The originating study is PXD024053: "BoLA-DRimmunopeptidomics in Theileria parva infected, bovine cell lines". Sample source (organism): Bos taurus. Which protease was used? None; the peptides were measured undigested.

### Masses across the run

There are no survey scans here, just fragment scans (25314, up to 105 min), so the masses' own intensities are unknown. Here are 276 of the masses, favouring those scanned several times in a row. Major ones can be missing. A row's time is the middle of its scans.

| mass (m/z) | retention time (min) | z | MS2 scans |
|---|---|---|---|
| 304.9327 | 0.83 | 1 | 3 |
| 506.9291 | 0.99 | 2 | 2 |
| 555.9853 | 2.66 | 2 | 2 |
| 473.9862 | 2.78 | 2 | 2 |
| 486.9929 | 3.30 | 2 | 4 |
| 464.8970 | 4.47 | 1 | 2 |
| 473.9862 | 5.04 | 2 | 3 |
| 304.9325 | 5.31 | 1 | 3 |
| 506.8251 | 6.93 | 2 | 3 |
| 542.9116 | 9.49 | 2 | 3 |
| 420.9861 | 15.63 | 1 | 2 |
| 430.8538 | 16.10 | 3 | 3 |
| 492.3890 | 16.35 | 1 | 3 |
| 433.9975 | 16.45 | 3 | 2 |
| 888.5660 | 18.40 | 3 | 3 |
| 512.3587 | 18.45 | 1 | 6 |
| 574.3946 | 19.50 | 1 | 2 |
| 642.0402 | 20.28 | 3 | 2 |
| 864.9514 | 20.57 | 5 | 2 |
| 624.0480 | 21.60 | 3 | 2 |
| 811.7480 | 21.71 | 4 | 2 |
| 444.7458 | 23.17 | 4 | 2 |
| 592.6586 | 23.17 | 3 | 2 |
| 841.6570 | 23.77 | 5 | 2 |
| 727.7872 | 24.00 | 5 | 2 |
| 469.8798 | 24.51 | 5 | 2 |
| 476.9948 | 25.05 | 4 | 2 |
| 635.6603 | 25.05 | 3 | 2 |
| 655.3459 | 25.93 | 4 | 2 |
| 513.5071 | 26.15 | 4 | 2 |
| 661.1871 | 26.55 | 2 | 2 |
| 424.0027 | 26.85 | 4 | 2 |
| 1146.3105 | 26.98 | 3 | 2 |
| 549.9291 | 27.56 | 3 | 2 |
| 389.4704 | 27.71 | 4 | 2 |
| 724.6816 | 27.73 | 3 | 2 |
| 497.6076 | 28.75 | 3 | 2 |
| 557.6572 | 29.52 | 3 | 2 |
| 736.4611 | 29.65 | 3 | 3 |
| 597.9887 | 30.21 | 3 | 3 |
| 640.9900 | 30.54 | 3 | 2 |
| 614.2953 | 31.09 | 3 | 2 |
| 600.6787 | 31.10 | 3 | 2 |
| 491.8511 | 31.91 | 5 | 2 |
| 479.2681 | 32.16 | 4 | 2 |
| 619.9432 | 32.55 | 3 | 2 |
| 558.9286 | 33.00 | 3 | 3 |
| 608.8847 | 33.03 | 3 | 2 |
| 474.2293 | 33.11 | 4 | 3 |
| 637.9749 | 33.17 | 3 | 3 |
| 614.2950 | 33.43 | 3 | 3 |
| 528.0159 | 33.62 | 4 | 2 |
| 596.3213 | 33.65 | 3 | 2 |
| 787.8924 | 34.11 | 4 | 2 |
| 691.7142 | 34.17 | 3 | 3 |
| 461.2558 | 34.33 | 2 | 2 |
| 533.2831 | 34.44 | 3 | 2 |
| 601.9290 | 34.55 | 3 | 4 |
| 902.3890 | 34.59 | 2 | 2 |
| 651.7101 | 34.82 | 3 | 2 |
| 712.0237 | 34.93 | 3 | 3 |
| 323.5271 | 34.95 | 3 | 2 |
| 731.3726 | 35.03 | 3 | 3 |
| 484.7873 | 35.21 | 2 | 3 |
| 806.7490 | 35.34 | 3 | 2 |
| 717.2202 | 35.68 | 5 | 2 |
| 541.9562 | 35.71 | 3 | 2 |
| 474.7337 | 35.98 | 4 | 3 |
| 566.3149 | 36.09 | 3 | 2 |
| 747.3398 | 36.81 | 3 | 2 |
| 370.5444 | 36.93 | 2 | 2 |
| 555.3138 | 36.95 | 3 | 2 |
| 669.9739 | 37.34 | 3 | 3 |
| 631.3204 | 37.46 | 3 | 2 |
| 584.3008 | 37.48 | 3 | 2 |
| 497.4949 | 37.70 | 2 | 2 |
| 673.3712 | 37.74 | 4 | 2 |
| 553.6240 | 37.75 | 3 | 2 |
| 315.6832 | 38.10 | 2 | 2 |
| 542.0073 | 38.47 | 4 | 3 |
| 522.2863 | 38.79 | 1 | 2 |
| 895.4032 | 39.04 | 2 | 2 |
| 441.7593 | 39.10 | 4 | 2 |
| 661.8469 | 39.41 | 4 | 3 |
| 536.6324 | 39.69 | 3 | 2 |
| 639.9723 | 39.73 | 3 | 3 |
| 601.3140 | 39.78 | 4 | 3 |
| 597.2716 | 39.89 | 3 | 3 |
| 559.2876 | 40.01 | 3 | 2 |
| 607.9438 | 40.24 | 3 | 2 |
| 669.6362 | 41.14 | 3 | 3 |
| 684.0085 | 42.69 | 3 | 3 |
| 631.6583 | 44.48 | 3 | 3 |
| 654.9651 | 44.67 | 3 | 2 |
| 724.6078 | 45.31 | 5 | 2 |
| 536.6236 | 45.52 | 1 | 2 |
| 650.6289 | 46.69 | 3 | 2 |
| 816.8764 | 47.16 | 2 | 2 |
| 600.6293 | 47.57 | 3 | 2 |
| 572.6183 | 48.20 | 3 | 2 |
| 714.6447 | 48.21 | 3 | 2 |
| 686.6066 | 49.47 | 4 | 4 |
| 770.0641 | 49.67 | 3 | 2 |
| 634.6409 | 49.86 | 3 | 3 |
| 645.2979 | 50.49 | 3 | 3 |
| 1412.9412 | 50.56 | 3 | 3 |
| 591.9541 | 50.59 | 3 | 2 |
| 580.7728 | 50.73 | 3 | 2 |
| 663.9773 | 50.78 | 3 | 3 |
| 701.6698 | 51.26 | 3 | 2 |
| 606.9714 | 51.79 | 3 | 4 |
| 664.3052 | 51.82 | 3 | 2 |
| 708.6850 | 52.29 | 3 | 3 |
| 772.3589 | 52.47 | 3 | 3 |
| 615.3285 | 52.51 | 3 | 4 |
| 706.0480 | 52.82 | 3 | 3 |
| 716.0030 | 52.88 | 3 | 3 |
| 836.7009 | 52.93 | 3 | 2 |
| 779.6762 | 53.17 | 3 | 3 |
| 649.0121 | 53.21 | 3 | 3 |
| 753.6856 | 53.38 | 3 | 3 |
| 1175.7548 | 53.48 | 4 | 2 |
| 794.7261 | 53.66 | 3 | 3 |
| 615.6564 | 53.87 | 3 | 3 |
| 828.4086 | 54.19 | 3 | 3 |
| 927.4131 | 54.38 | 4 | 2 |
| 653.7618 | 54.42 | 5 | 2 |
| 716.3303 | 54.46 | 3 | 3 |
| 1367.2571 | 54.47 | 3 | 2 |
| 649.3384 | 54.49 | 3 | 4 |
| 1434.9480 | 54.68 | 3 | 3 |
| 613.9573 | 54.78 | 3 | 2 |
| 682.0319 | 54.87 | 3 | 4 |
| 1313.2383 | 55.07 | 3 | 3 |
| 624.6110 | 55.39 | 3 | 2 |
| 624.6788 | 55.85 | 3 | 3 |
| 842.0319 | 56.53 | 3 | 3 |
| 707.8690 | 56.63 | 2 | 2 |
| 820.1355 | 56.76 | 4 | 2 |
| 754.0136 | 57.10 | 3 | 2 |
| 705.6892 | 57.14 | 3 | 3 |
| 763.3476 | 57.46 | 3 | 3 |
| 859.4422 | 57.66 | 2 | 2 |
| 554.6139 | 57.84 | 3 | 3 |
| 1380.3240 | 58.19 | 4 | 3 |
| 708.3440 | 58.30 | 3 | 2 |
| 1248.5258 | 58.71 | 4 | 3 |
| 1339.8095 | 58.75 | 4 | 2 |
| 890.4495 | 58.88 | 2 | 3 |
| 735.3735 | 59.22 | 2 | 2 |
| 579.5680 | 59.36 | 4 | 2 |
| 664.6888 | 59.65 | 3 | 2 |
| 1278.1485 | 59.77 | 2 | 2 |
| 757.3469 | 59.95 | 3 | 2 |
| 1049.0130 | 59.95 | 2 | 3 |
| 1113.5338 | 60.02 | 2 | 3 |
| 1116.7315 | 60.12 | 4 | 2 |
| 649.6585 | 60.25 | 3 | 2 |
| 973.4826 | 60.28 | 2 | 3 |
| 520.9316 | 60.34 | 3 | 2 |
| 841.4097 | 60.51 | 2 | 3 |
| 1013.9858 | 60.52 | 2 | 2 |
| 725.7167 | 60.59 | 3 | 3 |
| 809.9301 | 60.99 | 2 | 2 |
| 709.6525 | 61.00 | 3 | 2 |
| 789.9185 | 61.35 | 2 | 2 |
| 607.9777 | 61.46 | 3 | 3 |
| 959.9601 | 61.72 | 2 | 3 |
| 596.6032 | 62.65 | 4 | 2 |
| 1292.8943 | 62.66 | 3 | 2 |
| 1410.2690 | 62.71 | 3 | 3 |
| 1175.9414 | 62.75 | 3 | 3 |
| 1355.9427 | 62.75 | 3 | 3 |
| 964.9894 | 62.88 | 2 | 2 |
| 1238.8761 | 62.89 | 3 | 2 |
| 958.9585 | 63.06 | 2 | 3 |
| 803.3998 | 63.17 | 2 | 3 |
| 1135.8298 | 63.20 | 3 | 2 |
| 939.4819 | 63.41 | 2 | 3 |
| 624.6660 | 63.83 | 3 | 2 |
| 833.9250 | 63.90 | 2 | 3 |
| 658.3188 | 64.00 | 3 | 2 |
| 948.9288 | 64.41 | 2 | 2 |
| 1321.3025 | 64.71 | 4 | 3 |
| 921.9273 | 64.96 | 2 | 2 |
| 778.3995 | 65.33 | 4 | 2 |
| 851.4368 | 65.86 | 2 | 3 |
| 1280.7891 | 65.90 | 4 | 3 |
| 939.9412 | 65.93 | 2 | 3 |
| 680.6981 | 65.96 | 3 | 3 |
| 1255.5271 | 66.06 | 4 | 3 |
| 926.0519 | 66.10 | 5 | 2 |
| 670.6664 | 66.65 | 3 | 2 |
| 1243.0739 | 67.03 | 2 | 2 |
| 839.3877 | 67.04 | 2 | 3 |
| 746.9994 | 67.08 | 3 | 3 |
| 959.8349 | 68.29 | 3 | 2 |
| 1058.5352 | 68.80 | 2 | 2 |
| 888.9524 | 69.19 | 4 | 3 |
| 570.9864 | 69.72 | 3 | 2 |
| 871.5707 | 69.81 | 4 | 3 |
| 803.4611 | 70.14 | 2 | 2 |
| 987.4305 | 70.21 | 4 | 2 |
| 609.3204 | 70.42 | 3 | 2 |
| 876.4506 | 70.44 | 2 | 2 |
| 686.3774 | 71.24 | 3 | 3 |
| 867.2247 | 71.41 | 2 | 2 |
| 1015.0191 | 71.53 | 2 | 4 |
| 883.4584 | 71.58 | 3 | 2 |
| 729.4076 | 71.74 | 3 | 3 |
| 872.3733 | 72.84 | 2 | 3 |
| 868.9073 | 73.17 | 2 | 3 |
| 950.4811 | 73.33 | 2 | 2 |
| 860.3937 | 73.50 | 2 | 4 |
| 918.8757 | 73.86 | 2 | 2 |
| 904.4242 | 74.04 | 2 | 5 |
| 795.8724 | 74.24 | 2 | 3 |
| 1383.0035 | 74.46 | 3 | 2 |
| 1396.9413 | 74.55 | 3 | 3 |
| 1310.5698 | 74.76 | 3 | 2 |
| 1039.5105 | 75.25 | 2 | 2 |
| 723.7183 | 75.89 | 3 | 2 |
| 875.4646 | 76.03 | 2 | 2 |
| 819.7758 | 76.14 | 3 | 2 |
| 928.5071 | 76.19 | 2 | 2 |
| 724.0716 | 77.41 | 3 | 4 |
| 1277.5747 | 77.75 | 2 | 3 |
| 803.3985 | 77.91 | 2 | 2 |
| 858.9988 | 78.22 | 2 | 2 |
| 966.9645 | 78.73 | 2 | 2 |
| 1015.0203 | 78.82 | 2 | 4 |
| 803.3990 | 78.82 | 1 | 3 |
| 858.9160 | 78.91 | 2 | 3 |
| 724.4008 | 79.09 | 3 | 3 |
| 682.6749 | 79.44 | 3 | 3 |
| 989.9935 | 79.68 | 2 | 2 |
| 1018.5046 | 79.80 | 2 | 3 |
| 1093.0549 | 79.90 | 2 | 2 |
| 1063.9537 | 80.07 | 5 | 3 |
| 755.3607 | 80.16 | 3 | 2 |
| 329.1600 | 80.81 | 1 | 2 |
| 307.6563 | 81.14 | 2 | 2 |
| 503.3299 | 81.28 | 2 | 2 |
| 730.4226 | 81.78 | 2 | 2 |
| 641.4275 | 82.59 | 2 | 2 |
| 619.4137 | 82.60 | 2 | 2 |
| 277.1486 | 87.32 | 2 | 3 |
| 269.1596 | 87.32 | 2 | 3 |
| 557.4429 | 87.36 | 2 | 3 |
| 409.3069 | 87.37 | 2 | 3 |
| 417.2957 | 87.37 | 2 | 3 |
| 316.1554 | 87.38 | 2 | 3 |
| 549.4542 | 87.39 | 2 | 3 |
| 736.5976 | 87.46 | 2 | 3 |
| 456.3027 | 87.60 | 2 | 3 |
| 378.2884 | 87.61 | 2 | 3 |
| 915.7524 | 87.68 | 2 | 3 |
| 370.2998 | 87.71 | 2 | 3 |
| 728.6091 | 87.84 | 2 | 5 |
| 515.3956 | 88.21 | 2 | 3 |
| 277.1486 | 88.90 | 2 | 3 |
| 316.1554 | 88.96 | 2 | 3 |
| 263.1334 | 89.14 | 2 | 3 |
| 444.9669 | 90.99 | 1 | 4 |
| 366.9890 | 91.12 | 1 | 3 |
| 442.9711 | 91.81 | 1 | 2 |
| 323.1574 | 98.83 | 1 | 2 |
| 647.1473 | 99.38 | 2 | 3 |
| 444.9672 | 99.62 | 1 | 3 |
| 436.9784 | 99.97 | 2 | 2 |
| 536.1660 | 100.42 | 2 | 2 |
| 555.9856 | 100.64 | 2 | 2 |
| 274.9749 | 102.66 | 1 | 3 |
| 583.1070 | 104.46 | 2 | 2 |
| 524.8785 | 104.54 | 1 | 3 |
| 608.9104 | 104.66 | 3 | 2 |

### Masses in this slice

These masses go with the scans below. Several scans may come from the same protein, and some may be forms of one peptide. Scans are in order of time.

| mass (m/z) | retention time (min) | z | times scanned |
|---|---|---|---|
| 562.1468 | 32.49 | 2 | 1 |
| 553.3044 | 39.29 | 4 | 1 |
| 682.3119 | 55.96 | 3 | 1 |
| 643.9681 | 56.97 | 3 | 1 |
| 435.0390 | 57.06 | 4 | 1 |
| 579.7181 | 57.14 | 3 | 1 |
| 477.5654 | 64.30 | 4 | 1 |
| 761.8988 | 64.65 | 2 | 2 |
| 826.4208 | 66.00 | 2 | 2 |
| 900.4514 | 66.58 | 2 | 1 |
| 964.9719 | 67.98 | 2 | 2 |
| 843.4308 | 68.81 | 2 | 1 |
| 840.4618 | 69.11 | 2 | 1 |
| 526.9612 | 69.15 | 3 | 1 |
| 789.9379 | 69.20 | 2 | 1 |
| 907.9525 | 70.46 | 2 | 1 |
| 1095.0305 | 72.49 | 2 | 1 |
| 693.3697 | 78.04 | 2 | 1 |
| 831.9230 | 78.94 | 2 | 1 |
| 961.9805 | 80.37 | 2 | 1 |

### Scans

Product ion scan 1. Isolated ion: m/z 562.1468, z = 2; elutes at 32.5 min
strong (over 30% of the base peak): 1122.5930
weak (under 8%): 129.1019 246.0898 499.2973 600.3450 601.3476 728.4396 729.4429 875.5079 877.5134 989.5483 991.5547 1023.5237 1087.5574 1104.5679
Assigned peaks: -
Interpretation: not identified

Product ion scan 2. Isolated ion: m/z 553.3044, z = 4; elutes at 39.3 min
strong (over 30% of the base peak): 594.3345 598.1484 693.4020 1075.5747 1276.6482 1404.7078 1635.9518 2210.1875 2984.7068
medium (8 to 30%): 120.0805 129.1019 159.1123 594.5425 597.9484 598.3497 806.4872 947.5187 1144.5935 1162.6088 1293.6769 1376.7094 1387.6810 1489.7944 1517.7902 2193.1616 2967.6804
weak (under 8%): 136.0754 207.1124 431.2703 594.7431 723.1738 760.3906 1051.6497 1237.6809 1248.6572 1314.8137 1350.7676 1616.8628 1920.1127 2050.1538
Assigned peaks:
431.2703  y3 +QKR
594.3345  y4 +Y
693.4020  y5 +V
806.4872  y6 +L
947.5187  b7
1075.5747  b8 +Q
1162.6088  b9 +S
1276.6482  b10 +N
1404.7078  b11 +Q
1517.7902  b12 +L
1616.8628  b13 +V
1144.5935  b9-H2O
1387.6810  b11-NH3
1248.6572  a10
1376.7094  a11
1489.7944  a12
2210.1875  precursor
120.0805  imm F
136.0754  imm Y
Interpretation: SRRWFTIQSNQLVYQKR (high, 99%)

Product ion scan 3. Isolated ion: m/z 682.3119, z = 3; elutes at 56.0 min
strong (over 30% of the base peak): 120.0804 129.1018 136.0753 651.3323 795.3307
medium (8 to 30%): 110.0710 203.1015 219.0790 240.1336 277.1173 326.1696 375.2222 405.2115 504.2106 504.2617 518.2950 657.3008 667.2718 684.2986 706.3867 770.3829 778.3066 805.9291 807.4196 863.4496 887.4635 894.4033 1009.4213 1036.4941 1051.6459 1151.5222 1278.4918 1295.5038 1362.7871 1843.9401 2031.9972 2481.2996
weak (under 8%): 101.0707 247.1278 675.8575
Assigned peaks:
247.1278  y2 +LD
375.2222  y3 +K
504.2617  y4 +E
651.3323  y5 +F
326.1696  y5++
807.4196  y7 +GV
1036.4941  y9 +ND
1151.5222  y10 +D
504.2106  b4
667.2718  b5 +Y
795.3307  b6 +Q
894.4033  b7 +V
1009.4213  b8 +D
1295.5038  b11 +NDG
778.3066  b6-NH3
1278.4918  b11-NH3
219.0790  a2
277.1173  internal FE
405.2115  internal FEK
518.2950  internal FEKL
101.0707  imm Q
120.0804  imm F
136.0753  imm Y
Interpretation: DMKEYQVDNDGVFEKLD (high, 99%)

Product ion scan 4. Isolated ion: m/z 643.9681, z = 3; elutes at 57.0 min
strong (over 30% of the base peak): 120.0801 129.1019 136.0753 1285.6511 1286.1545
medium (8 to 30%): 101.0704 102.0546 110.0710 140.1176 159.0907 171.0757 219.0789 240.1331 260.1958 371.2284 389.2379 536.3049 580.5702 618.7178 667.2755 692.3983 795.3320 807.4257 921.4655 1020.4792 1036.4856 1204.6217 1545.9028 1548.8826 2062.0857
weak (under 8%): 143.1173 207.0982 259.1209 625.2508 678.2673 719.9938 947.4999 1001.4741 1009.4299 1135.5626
Against scan 3, the neutral mass is about 115.03 Da lighter. Recurring here: that scan's b5, b6 and b8. Moved by the same mass: scan 3's y3 to 260.1958 (y2 here), y4 to 389.2379 (y3 here), y5 to 536.3049 (y4 here), y7 to 692.3983 (y6 here), y9 to 921.4655 (y8 here).
Assigned peaks:
260.1958  y2 +KL
389.2379  y3 +E
536.3049  y4 +F
692.3983  y6 +GV
807.4257  y7 +D
921.4655  y8 +N
1036.4856  y9 +D
1135.5626  y10 +V
667.2755  b5
795.3320  b6 +Q
1009.4299  b8 +VD
371.2284  y3-H2O
219.0789  a2
101.0704  imm Q
102.0546  imm E
120.0801  imm F
136.0753  imm Y
Interpretation: DMKEYQVDNDGVFEKL (high, 99%)

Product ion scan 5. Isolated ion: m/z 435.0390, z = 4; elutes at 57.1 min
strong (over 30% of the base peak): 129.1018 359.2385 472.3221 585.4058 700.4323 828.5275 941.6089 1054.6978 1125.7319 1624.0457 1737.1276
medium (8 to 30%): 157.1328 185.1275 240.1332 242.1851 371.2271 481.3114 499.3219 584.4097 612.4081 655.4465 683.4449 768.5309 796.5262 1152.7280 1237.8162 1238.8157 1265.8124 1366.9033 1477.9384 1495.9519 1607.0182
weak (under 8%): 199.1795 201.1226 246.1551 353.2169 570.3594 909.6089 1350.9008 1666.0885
Assigned peaks:
246.1551  y2 +RA
359.2385  y3 +L
472.3221  y4 +L
585.4058  y5 +L
700.4323  y6 +D
828.5275  y7 +K
941.6089  y8 +L
1054.6978  y9 +L
1125.7319  y10 +A
1238.8157  y11 +I
1366.9033  y12 +K
1495.9519  y13 +E
1624.0457  y14 +K
242.1851  b2 +LK
371.2271  b3 +E
499.3219  b4 +K
612.4081  b5 +I
683.4449  b6 +A
796.5262  b7 +L
909.6089  b8 +L
1152.7280  b10 +KD
1265.8124  b11 +L
1477.9384  y13-H2O
1607.0182  y14-NH3
353.2169  b3-H2O
481.3114  b4-H2O
584.4097  a5
655.4465  a6
768.5309  a7
1237.8162  a11
1737.1276  precursor
157.1328  internal IA-CO
185.1275  internal IA
Interpretation: LKEKIALLKDLLLRA (high, 99%)

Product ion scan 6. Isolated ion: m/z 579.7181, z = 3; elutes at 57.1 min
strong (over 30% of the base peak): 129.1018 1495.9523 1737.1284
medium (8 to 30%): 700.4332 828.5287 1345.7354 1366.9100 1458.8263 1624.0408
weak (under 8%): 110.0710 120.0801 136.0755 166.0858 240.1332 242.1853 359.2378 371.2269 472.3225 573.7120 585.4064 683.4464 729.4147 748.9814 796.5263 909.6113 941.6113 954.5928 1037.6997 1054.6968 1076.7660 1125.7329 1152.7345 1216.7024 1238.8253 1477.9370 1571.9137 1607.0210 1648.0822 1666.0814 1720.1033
Same neutral mass as scan 5, at another charge and at about the same time. Shared peaks include scan 5's y7, y8, y9, y10, y11, y12, y13 and y14.
Assigned peaks:
359.2378  y3 +LRA
472.3225  y4 +L
585.4064  y5 +L
700.4332  y6 +D
828.5287  y7 +K
941.6113  y8 +L
1054.6968  y9 +L
1125.7329  y10 +A
1238.8253  y11 +I
1366.9100  y12 +K
1495.9523  y13 +E
1624.0408  y14 +K
242.1853  b2 +LK
371.2269  b3 +E
683.4464  b6 +KIA
796.5263  b7 +L
909.6113  b8 +L
1037.6997  b9 +K
1152.7345  b10 +D
1648.0822  b14
1477.9370  y13-H2O
1607.0210  y14-NH3
573.7120  precursor-H2O+++
1737.1284  precursor
Interpretation: LKEKIALLKDLLLRA (high, 99%)

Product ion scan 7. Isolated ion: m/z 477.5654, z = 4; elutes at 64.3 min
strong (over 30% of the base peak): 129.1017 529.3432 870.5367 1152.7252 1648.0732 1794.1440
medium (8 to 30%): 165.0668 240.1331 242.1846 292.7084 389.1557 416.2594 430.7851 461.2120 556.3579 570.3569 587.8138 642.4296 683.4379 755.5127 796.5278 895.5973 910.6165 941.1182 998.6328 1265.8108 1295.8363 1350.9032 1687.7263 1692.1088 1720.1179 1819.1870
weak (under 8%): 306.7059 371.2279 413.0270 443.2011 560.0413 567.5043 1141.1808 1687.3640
Against scan 6, the neutral mass is about 170.10 Da heavier. Shared peaks include that scan's b2, b3, b6, b7, b10 and b14. Shifted by that mass: that scan's y3 to 529.3432 (y5 here), y4 to 642.4296 (y6 here), y5 to 755.5127 (y7 here), y6 to 870.5367 (y8 here), y7 to 998.6328 (y9 here).
Assigned peaks:
416.2594  y4
529.3432  y5 +L
642.4296  y6 +L
755.5127  y7 +L
870.5367  y8 +D
998.6328  y9 +K
556.3579  y10++ +L
1295.8363  y12 +AL
1794.1440  y16
242.1846  b2 +LK
371.2279  b3 +E
306.7059  b5++ +KI
683.4379  b6 +A
796.5278  b7 +L
1152.7252  b10 +LKD
1265.8108  b11 +L
1648.0732  b14 +LLR
Interpretation: LKEKIALLKDLLLRAVA (high, 99%)

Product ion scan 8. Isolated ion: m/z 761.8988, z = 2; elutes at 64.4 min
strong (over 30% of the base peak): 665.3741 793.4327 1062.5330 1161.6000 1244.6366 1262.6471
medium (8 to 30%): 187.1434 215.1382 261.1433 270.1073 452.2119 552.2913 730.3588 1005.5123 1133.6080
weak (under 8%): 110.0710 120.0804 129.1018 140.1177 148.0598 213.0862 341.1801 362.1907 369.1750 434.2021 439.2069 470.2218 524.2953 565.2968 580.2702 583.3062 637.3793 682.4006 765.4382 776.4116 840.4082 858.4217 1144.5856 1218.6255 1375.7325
Assigned peaks:
148.0598  y1 +E
261.1433  y2 +L
362.1907  y3 +T
730.3588  y7
858.4217  y8 +Q
439.2069  b4
552.2913  b5 +L
665.3741  b6 +I
793.4327  b7 +Q
1005.5123  b9 +PD
1062.5330  b10 +G
1161.6000  b11 +V
1262.6471  b12 +T
1375.7325  b13 +L
840.4082  y8-H2O
776.4116  b7-NH3
1244.6366  b12-H2O
524.2953  a5
637.3793  a6
765.4382  a7
1133.6080  a11
187.1434  internal TL-CO
213.0862  internal PD
215.1382  internal TL
270.1073  internal PDG
369.1750  internal PDGV
470.2218  internal PDGVT
583.3062  internal PDGVTL
110.0710  imm H
120.0804  imm F
Interpretation: HGPFLIQPDGVTLE (high, 99%)

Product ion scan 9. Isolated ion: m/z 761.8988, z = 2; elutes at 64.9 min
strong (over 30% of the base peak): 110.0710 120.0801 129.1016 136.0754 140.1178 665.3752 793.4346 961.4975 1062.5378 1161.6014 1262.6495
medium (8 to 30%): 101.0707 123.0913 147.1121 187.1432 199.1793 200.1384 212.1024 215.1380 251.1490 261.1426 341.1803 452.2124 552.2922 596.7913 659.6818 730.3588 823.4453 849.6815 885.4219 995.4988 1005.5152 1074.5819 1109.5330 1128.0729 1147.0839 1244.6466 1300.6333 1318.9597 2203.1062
The same precursor as scan 8. Recurring here: that scan's b6, b7, b9, b10, b11, b12, y2 and y7.
Assigned peaks:
261.1426  y2 +LE
730.3588  y7
552.2922  b5
665.3752  b6 +I
793.4346  b7 +Q
1005.5152  b9 +PD
1062.5378  b10 +G
1161.6014  b11 +V
1262.6495  b12 +T
1244.6466  b12-H2O
187.1432  internal TL-CO
215.1380  internal TL
101.0707  imm Q
110.0710  imm H
120.0801  imm F
Interpretation: HGPFLIQPDGVTLE (high, 99%)

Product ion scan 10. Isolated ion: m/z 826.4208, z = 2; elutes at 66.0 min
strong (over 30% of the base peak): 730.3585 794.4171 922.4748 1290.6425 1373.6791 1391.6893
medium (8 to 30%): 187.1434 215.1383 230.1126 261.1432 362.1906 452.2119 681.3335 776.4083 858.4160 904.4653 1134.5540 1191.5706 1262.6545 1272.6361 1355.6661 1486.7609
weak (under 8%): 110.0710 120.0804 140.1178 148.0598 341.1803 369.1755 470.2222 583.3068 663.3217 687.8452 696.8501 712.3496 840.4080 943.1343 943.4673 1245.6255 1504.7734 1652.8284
Against scan 8, the neutral mass is about 129.04 Da heavier. The peaks in common include that scan's y1, y2, y3, y7 and y8. Moved by the same mass: scan 8's b5 to 681.3335 (b6 here), b6 to 794.4171 (b7 here), b7 to 922.4748 (b8 here), b9 to 1134.5540 (b10 here), b10 to 1191.5706 (b11 here).
Assigned peaks:
148.0598  y1 +E
261.1432  y2 +L
362.1906  y3 +T
730.3585  y7
858.4160  y8 +Q
681.3335  b6
794.4171  b7 +I
922.4748  b8 +Q
1134.5540  b10 +PD
1191.5706  b11 +G
1290.6425  b12 +V
1391.6893  b13 +T
1504.7734  b14 +L
712.3496  y7-H2O
840.4080  y8-H2O
663.3217  b6-H2O
776.4083  b7-H2O
904.4653  b8-H2O
1272.6361  b12-H2O
1373.6791  b13-H2O
1486.7609  b14-H2O
1262.6545  a12
187.1434  internal TL-CO
215.1383  internal TL
369.1755  internal PDGV
470.2222  internal PDGVT
583.3068  internal PDGVTL
110.0710  imm H
120.0804  imm F
Interpretation: EHGPFLIQPDGVTLE (high, 99%)

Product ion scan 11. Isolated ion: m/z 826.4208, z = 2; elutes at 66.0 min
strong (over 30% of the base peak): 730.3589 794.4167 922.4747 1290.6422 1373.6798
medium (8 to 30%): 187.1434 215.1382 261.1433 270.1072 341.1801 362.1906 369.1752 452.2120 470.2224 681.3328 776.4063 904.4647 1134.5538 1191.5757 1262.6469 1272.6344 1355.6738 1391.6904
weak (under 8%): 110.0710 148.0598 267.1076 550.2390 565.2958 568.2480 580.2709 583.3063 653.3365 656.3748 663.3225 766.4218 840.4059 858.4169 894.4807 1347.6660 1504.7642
Same precursor as scan 10 and at about the same time. The peaks in common include scan 10's b12, b13, b14, y1, y2, y3, y7 and y8.
Assigned peaks:
148.0598  y1 +E
261.1433  y2 +L
362.1906  y3 +T
730.3589  y7
858.4169  y8 +Q
267.1076  b2 +EH
568.2480  b5 +GPF
681.3328  b6 +L
794.4167  b7 +I
922.4747  b8 +Q
1134.5538  b10 +PD
1191.5757  b11 +G
1290.6422  b12 +V
1391.6904  b13 +T
1504.7642  b14 +L
840.4059  y8-H2O
550.2390  b5-H2O
663.3225  b6-H2O
776.4063  b7-H2O
904.4647  b8-H2O
1272.6344  b12-H2O
1373.6798  b13-H2O
653.3365  a6
766.4218  a7
894.4807  a8
1262.6469  a12
187.1434  internal TL-CO
215.1382  internal TL
270.1072  internal PDG
369.1752  internal PDGV
470.2224  internal PDGVT
583.3063  internal PDGVTL
110.0710  imm H
Interpretation: EHGPFLIQPDGVTLE (high, 99%)

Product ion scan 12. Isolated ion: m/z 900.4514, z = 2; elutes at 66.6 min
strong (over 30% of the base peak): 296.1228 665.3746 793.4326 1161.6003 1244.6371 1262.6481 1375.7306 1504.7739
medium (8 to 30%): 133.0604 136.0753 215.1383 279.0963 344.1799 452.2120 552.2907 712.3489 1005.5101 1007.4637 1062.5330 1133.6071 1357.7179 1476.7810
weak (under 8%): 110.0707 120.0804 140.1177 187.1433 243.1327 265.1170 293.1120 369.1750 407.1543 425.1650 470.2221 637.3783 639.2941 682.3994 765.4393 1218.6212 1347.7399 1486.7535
Against scan 8, the neutral mass is about 277.11 Da heavier. Recurring here: scan 8's b5, b6, b7, b9, b10, b11, b12 and b13. Moved by the same mass: that scan's y1 to 425.1650 (y3 here), y3 to 639.2941 (y5 here), y7 to 1007.4637 (y9 here).
Assigned peaks:
133.0604  y1 +N
296.1228  y2 +Y
425.1650  y3 +E
639.2941  y5 +TL
1007.4637  y9
552.2907  b5
665.3746  b6 +I
793.4326  b7 +Q
1005.5101  b9 +PD
1062.5330  b10 +G
1161.6003  b11 +V
1262.6481  b12 +T
1375.7306  b13 +L
1504.7739  b14 +E
279.0963  y2-NH3
407.1543  y3-H2O
1244.6371  b12-H2O
1357.7179  b13-H2O
1486.7535  b14-H2O
637.3783  a6
765.4393  a7
1133.6071  a11
1347.7399  a13
1476.7810  a14
187.1433  internal TL-CO
215.1383  internal TL
243.1327  internal LE
265.1170  internal EY-CO
293.1120  internal EY
344.1799  internal TLE
369.1750  internal PDGV
470.2221  internal PDGVT
110.0707  imm H
120.0804  imm F
136.0753  imm Y
Interpretation: HGPFLIQPDGVTLEYN (high, 99%)

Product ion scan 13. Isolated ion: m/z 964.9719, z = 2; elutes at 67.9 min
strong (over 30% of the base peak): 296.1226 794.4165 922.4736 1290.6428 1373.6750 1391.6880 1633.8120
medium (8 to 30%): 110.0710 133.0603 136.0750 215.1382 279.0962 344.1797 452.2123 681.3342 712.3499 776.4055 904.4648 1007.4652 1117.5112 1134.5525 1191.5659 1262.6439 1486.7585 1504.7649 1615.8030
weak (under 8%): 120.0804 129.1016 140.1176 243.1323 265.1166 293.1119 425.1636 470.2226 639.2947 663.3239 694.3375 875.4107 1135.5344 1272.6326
Compared with scan 12, the neutral mass is about 129.04 Da heavier. Shared peaks include scan 12's y1, y2, y3, y5 and y9. Shifted by that mass: that scan's b5 to 681.3342 (b6 here), b6 to 794.4165 (b7 here), b7 to 922.4736 (b8 here), b9 to 1134.5525 (b10 here), b10 to 1191.5659 (b11 here).
Assigned peaks:
133.0603  y1 +N
296.1226  y2 +Y
425.1636  y3 +E
639.2947  y5 +TL
1007.4652  y9
681.3342  b6
794.4165  b7 +I
922.4736  b8 +Q
1134.5525  b10 +PD
1191.5659  b11 +G
1290.6428  b12 +V
1391.6880  b13 +T
1504.7649  b14 +L
1633.8120  b15 +E
279.0962  y2-NH3
663.3239  b6-H2O
776.4055  b7-H2O
904.4648  b8-H2O
1272.6326  b12-H2O
1373.6750  b13-H2O
1486.7585  b14-H2O
1615.8030  b15-H2O
1262.6439  a12
215.1382  internal TL
243.1323  internal LE
265.1166  internal EY-CO
293.1119  internal EY
344.1797  internal TLE
470.2226  internal PDGVT
110.0710  imm H
120.0804  imm F
136.0750  imm Y
Interpretation: EHGPFLIQPDGVTLEYN (high, 99%)

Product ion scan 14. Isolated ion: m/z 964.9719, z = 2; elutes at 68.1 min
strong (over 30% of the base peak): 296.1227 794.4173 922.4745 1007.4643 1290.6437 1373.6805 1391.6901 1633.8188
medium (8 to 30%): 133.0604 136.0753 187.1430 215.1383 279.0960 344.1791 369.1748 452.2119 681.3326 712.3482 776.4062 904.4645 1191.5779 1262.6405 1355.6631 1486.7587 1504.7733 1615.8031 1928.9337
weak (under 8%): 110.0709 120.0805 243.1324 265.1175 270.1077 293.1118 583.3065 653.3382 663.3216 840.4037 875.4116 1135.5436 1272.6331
The same precursor as scan 13 and at about the same time. The peaks in common include scan 13's b11, b12, b13, b14, b15, y1, y2 and y9.
Assigned peaks:
133.0604  y1 +N
296.1227  y2 +Y
1007.4643  y9
681.3326  b6
794.4173  b7 +I
922.4745  b8 +Q
1191.5779  b11 +PDG
1290.6437  b12 +V
1391.6901  b13 +T
1504.7733  b14 +L
1633.8188  b15 +E
279.0960  y2-NH3
663.3216  b6-H2O
776.4062  b7-H2O
904.4645  b8-H2O
1272.6331  b12-H2O
1373.6805  b13-H2O
1486.7587  b14-H2O
1615.8031  b15-H2O
653.3382  a6
1262.6405  a12
1928.9337  precursor
187.1430  internal TL-CO
215.1383  internal TL
243.1324  internal LE
265.1175  internal EY-CO
270.1077  internal PDG
293.1118  internal EY
344.1791  internal TLE
369.1748  internal PDGV
583.3065  internal PDGVTL
110.0709  imm H
120.0805  imm F
136.0753  imm Y
Interpretation: EHGPFLIQPDGVTLEYN (high, 99%)

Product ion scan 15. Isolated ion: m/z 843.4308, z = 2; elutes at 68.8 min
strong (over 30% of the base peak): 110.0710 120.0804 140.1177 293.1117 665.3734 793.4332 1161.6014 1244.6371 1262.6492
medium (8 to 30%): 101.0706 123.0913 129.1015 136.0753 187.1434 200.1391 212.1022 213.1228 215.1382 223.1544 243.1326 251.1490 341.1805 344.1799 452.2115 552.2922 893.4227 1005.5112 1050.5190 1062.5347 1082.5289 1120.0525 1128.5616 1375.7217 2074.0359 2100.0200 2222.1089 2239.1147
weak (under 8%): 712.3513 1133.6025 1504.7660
Against scan 12, the neutral mass is about 114.04 Da lighter. Recurring here: scan 12's b6, b7, b9, b10, b11, b12, b13 and b14. Moved by the same mass: that scan's y9 to 893.4227 (y8 here).
Assigned peaks:
893.4227  y8
552.2922  b5
665.3734  b6 +I
793.4332  b7 +Q
1005.5112  b9 +PD
1062.5347  b10 +G
1161.6014  b11 +V
1262.6492  b12 +T
1375.7217  b13 +L
1504.7660  b14 +E
293.1117  y2-H2O
1244.6371  b12-H2O
1133.6025  a11
187.1434  internal TL-CO
215.1382  internal TL
243.1326  internal LE
344.1799  internal TLE
101.0706  imm Q
110.0710  imm H
120.0804  imm F
136.0753  imm Y
Interpretation: HGPFLIQPDGVTLEY (high, 99%)

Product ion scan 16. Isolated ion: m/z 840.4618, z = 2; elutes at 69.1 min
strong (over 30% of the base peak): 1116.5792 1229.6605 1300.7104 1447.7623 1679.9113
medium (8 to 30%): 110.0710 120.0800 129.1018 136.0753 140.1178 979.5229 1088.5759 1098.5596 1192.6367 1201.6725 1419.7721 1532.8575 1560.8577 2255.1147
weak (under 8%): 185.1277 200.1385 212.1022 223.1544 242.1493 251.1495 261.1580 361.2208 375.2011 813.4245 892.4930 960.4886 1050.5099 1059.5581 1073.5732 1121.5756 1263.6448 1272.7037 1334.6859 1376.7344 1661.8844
Assigned peaks:
1192.6367  y10
185.1277  b2 +IA
242.1493  b3 +G
892.4930  b8
979.5229  b9 +S
1116.5792  b10 +H
1229.6605  b11 +I
1300.7104  b12 +A
1447.7623  b13 +F
1560.8577  b14 +L
1098.5596  b10-H2O
1201.6725  a11
1272.7037  a12
1419.7721  a13
1532.8575  a14
1679.9113  precursor
223.1544  internal HI-CO
251.1495  internal HI
261.1580  internal FL
375.2011  internal AGFV
110.0710  imm H
120.0800  imm F
Interpretation: IAGFVKEFSHIAFLT (high, 99%)

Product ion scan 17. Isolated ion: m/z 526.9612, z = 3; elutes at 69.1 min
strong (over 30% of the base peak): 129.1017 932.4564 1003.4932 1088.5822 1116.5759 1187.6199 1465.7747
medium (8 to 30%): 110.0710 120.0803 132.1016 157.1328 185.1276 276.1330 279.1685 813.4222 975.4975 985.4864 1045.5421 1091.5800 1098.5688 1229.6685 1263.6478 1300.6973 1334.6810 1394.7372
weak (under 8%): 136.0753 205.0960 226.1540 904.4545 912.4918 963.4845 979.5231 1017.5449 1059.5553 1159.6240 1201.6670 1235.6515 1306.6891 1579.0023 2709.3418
Against scan 16, this peptide measures about 101.05 Da lighter. The peaks in common include that scan's b2, b9, b10, b11 and b12. Shifted by that mass: that scan's y10 to 1091.5800 (y9 here).
Assigned peaks:
132.1016  y1 +L
279.1685  y2 +F
963.4845  y8
1091.5800  y9 +K
1394.7372  y12 +GFV
1465.7747  y13 +A
185.1276  b2 +IA
979.5231  b9
1116.5759  b10 +H
1229.6685  b11 +I
1300.6973  b12 +A
1098.5688  b10-H2O
157.1328  a2
1088.5822  a10
1201.6670  a11
205.0960  internal GF
276.1330  internal AGF
110.0710  imm H
120.0803  imm F
Interpretation: IAGFVKEFSHIAFL (high, 99%)

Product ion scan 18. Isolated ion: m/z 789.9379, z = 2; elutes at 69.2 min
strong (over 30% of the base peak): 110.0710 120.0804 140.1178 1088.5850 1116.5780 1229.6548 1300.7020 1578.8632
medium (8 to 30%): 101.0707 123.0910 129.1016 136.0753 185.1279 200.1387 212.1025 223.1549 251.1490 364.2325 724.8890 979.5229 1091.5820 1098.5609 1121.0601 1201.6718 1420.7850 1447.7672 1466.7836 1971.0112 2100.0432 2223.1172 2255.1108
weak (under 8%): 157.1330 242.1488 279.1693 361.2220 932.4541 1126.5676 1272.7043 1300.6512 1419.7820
Same neutral mass as scan 17, in a different charge state and at about the same time. The peaks in common include scan 17's b2, b9, b10, b11, b12, y2 and y9.
Assigned peaks:
279.1693  y2 +FL
1091.5820  y9
185.1279  b2 +IA
242.1488  b3 +G
979.5229  b9
1116.5780  b10 +H
1229.6548  b11 +I
1300.7020  b12 +A
1447.7672  b13 +F
1098.5609  b10-H2O
157.1330  a2
1088.5850  a10
1201.6718  a11
1272.7043  a12
1578.8632  precursor
223.1549  internal HI-CO
251.1490  internal HI
110.0710  imm H
120.0804  imm F
Interpretation: IAGFVKEFSHIAFL (high, 99%)

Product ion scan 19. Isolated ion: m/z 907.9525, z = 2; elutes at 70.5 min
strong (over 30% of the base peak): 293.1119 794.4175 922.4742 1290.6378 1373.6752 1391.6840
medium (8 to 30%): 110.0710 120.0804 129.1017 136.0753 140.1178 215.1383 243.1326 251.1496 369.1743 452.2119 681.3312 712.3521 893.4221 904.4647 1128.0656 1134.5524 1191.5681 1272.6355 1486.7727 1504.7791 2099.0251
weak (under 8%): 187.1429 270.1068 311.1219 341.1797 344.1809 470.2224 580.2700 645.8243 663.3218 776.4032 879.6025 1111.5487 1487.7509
Against scan 13, this peptide measures about 114.04 Da lighter. Recurring here: that scan's b6, b7, b8, b10, b11, b12, b13 and b14. Shifted by that mass: that scan's y3 to 311.1219 (y2 here), y9 to 893.4221 (y8 here).
Assigned peaks:
311.1219  y2 +EY
893.4221  y8
681.3312  b6
794.4175  b7 +I
922.4742  b8 +Q
1134.5524  b10 +PD
1191.5681  b11 +G
1290.6378  b12 +V
645.8243  b12++
1391.6840  b13 +T
1504.7791  b14 +L
293.1119  y2-H2O
663.3218  b6-H2O
776.4032  b7-H2O
904.4647  b8-H2O
1272.6355  b12-H2O
1373.6752  b13-H2O
1486.7727  b14-H2O
1487.7509  b14-NH3
187.1429  internal TL-CO
215.1383  internal TL
243.1326  internal LE
270.1068  internal PDG
344.1809  internal TLE
369.1743  internal PDGV
470.2224  internal PDGVT
110.0710  imm H
120.0804  imm F
136.0753  imm Y
Interpretation: EHGPFLIQPDGVTLEY (high, 99%)

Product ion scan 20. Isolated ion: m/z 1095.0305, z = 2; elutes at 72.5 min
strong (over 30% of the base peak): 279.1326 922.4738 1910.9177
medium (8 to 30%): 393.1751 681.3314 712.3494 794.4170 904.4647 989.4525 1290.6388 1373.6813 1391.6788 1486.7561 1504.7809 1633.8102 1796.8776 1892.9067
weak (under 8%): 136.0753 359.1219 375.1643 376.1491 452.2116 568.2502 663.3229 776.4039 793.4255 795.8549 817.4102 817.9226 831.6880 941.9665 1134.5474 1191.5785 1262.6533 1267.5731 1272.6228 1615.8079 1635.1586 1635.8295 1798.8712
Compared with scan 13, the neutral mass is about 260.12 Da heavier. Recurring here: scan 13's b7, b8, b10, b11, b12, b13, b14 and b15. Moved by the same mass: that scan's y1 to 393.1751 (y3 here), y9 to 1267.5731 (y11 here).
Assigned peaks:
279.1326  y2 +PY
393.1751  y3 +N
1267.5731  y11
568.2502  b5
681.3314  b6 +L
794.4170  b7 +I
922.4738  b8 +Q
1134.5474  b10 +PD
1191.5785  b11 +G
1290.6388  b12 +V
1391.6788  b13 +T
1504.7809  b14 +L
1633.8102  b15 +E
817.4102  b15++
1796.8776  b16 +Y
1910.9177  b17 +N
375.1643  y3-H2O
376.1491  y3-NH3
663.3229  b6-H2O
776.4039  b7-H2O
904.4647  b8-H2O
1272.6228  b12-H2O
1373.6813  b13-H2O
1486.7561  b14-H2O
1615.8079  b15-H2O
1892.9067  b17-H2O
1262.6533  a12
136.0753  imm Y
Interpretation: EHGPFLIQPDGVTLEYNPY (high, 99%)

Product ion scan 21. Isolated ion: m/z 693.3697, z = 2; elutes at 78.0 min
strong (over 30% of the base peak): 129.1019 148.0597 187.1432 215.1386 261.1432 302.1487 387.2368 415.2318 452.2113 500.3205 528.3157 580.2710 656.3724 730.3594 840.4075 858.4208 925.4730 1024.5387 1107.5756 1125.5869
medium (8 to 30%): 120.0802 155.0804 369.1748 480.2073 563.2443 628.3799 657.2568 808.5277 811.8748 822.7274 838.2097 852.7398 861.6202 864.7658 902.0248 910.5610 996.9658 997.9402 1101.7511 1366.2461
Against scan 8, this peptide measures about 137.06 Da lighter. The peaks in common include scan 8's y1, y2, y7 and y8. Shifted by that mass: that scan's b4 to 302.1487 (b3 here), b5 to 415.2318 (b4 here), b6 to 528.3157 (b5 here), b7 to 656.3724 (b6 here), b10 to 925.4730 (b9 here).
Assigned peaks:
148.0597  y1 +E
261.1432  y2 +L
730.3594  y7
858.4208  y8 +Q
155.0804  b2 +GP
302.1487  b3 +F
415.2318  b4 +L
528.3157  b5 +I
656.3724  b6 +Q
925.4730  b9 +PDG
1024.5387  b10 +V
1125.5869  b11 +T
840.4075  y8-H2O
1107.5756  b11-H2O
387.2368  a4
500.3205  a5
628.3799  a6
187.1432  internal TL-CO
215.1386  internal TL
369.1748  internal PDGV
120.0802  imm F
Interpretation: GPFLIQPDGVTLE (high, 99%)

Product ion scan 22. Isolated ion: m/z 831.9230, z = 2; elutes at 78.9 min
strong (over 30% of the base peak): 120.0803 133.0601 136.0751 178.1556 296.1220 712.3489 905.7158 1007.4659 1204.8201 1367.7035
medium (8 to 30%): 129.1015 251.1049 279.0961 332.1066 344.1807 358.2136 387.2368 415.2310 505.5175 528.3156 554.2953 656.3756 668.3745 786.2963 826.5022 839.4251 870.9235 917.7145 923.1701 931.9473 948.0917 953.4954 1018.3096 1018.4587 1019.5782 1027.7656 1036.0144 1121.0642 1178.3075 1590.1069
Against scan 12, this peptide measures about 137.06 Da lighter. Recurring here: scan 12's y1, y2 and y9. Shifted by that mass: scan 12's b5 to 415.2310 (b4 here), b6 to 528.3156 (b5 here), b7 to 656.3756 (b6 here), b14 to 1367.7035 (b13 here).
Assigned peaks:
133.0601  y1 +N
296.1220  y2 +Y
1007.4659  y9
415.2310  b4
528.3156  b5 +I
656.3756  b6 +Q
1367.7035  b13
279.0961  y2-NH3
387.2368  a4
344.1807  internal TLE
358.2136  internal PFL
120.0803  imm F
136.0751  imm Y
Interpretation: GPFLIQPDGVTLEYN (fairly high, 90%)

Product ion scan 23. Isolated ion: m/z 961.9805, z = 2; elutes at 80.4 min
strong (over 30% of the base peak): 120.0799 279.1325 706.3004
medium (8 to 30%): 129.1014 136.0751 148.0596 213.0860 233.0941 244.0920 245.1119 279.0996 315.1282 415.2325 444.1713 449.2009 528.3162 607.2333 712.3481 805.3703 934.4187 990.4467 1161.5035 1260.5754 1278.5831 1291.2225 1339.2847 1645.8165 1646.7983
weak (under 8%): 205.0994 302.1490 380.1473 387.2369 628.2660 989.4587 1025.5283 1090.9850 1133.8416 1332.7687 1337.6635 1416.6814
Compared with scan 20, this peptide measures about 266.10 Da lighter. Recurring here: that scan's y2. Shifted by that mass: scan 20's b5 to 302.1490 (b3 here), b6 to 415.2325 (b4 here), b7 to 528.3162 (b5 here).
Assigned peaks:
279.1325  y2 +PY
302.1490  b3 +GPF
415.2325  b4 +L
528.3162  b5 +I
387.2369  a4
120.0799  imm F
136.0751  imm Y
Interpretation: GPFLIQPDGVTLEYNPY (fairly high, 90%)

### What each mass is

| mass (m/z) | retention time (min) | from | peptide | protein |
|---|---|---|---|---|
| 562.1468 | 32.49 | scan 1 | unlabelled | - |
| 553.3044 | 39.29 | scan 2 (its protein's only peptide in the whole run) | SRRWFTIQSNQLVYQKR | ACAP1 (rests on one peptide) |
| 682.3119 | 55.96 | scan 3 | DMKEYQVDNDGVFEKLD | CCPG1 |
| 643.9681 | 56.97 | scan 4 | DMKEYQVDNDGVFEKL | CCPG1 |
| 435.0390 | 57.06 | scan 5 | LKEKIALLKDLLLRA | STX8 |
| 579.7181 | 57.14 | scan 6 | LKEKIALLKDLLLRA | STX8 |
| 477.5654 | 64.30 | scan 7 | LKEKIALLKDLLLRAVA | STX8 |
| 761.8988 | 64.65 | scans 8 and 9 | HGPFLIQPDGVTLE | CTSA |
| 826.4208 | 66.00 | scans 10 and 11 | EHGPFLIQPDGVTLE | CTSA |
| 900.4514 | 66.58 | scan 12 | HGPFLIQPDGVTLEYN | CTSA |
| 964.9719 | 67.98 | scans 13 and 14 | EHGPFLIQPDGVTLEYN | CTSA |
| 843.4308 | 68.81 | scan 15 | HGPFLIQPDGVTLEY | CTSA |
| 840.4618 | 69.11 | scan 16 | IAGFVKEFSHIAFLT | CTSA |
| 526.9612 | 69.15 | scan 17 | IAGFVKEFSHIAFL | CTSA |
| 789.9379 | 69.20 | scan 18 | IAGFVKEFSHIAFL | CTSA |
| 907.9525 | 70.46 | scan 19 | EHGPFLIQPDGVTLEY | CTSA |
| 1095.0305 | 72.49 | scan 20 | EHGPFLIQPDGVTLEYNPY | CTSA |
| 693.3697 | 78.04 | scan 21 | GPFLIQPDGVTLE | CTSA |
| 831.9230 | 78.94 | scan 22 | GPFLIQPDGVTLEYN | CTSA |
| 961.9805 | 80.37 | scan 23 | GPFLIQPDGVTLEYNPY | CTSA |

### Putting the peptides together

- Scans 3 and 4: 2 peptides of Cell cycle progression 1 (CCPG1, A0ABI0NTR9). These scans cover residues 745-761 of its 842 residues.
- Scans 5, 6 and 7: 2 peptides of Syntaxin-8 (STX8, Q3T075). These scans cover residues 51-67 of its 236 residues.
- Scans 8, 9, 10, 11, 12, 13, 14, 15, 16, 17, 18, 19, 20, 21, 22 and 23: 12 peptides of Lysosomal protective protein (CTSA, Q3MI05). These scans cover residues 96-114 and 436-450 of its 479 residues.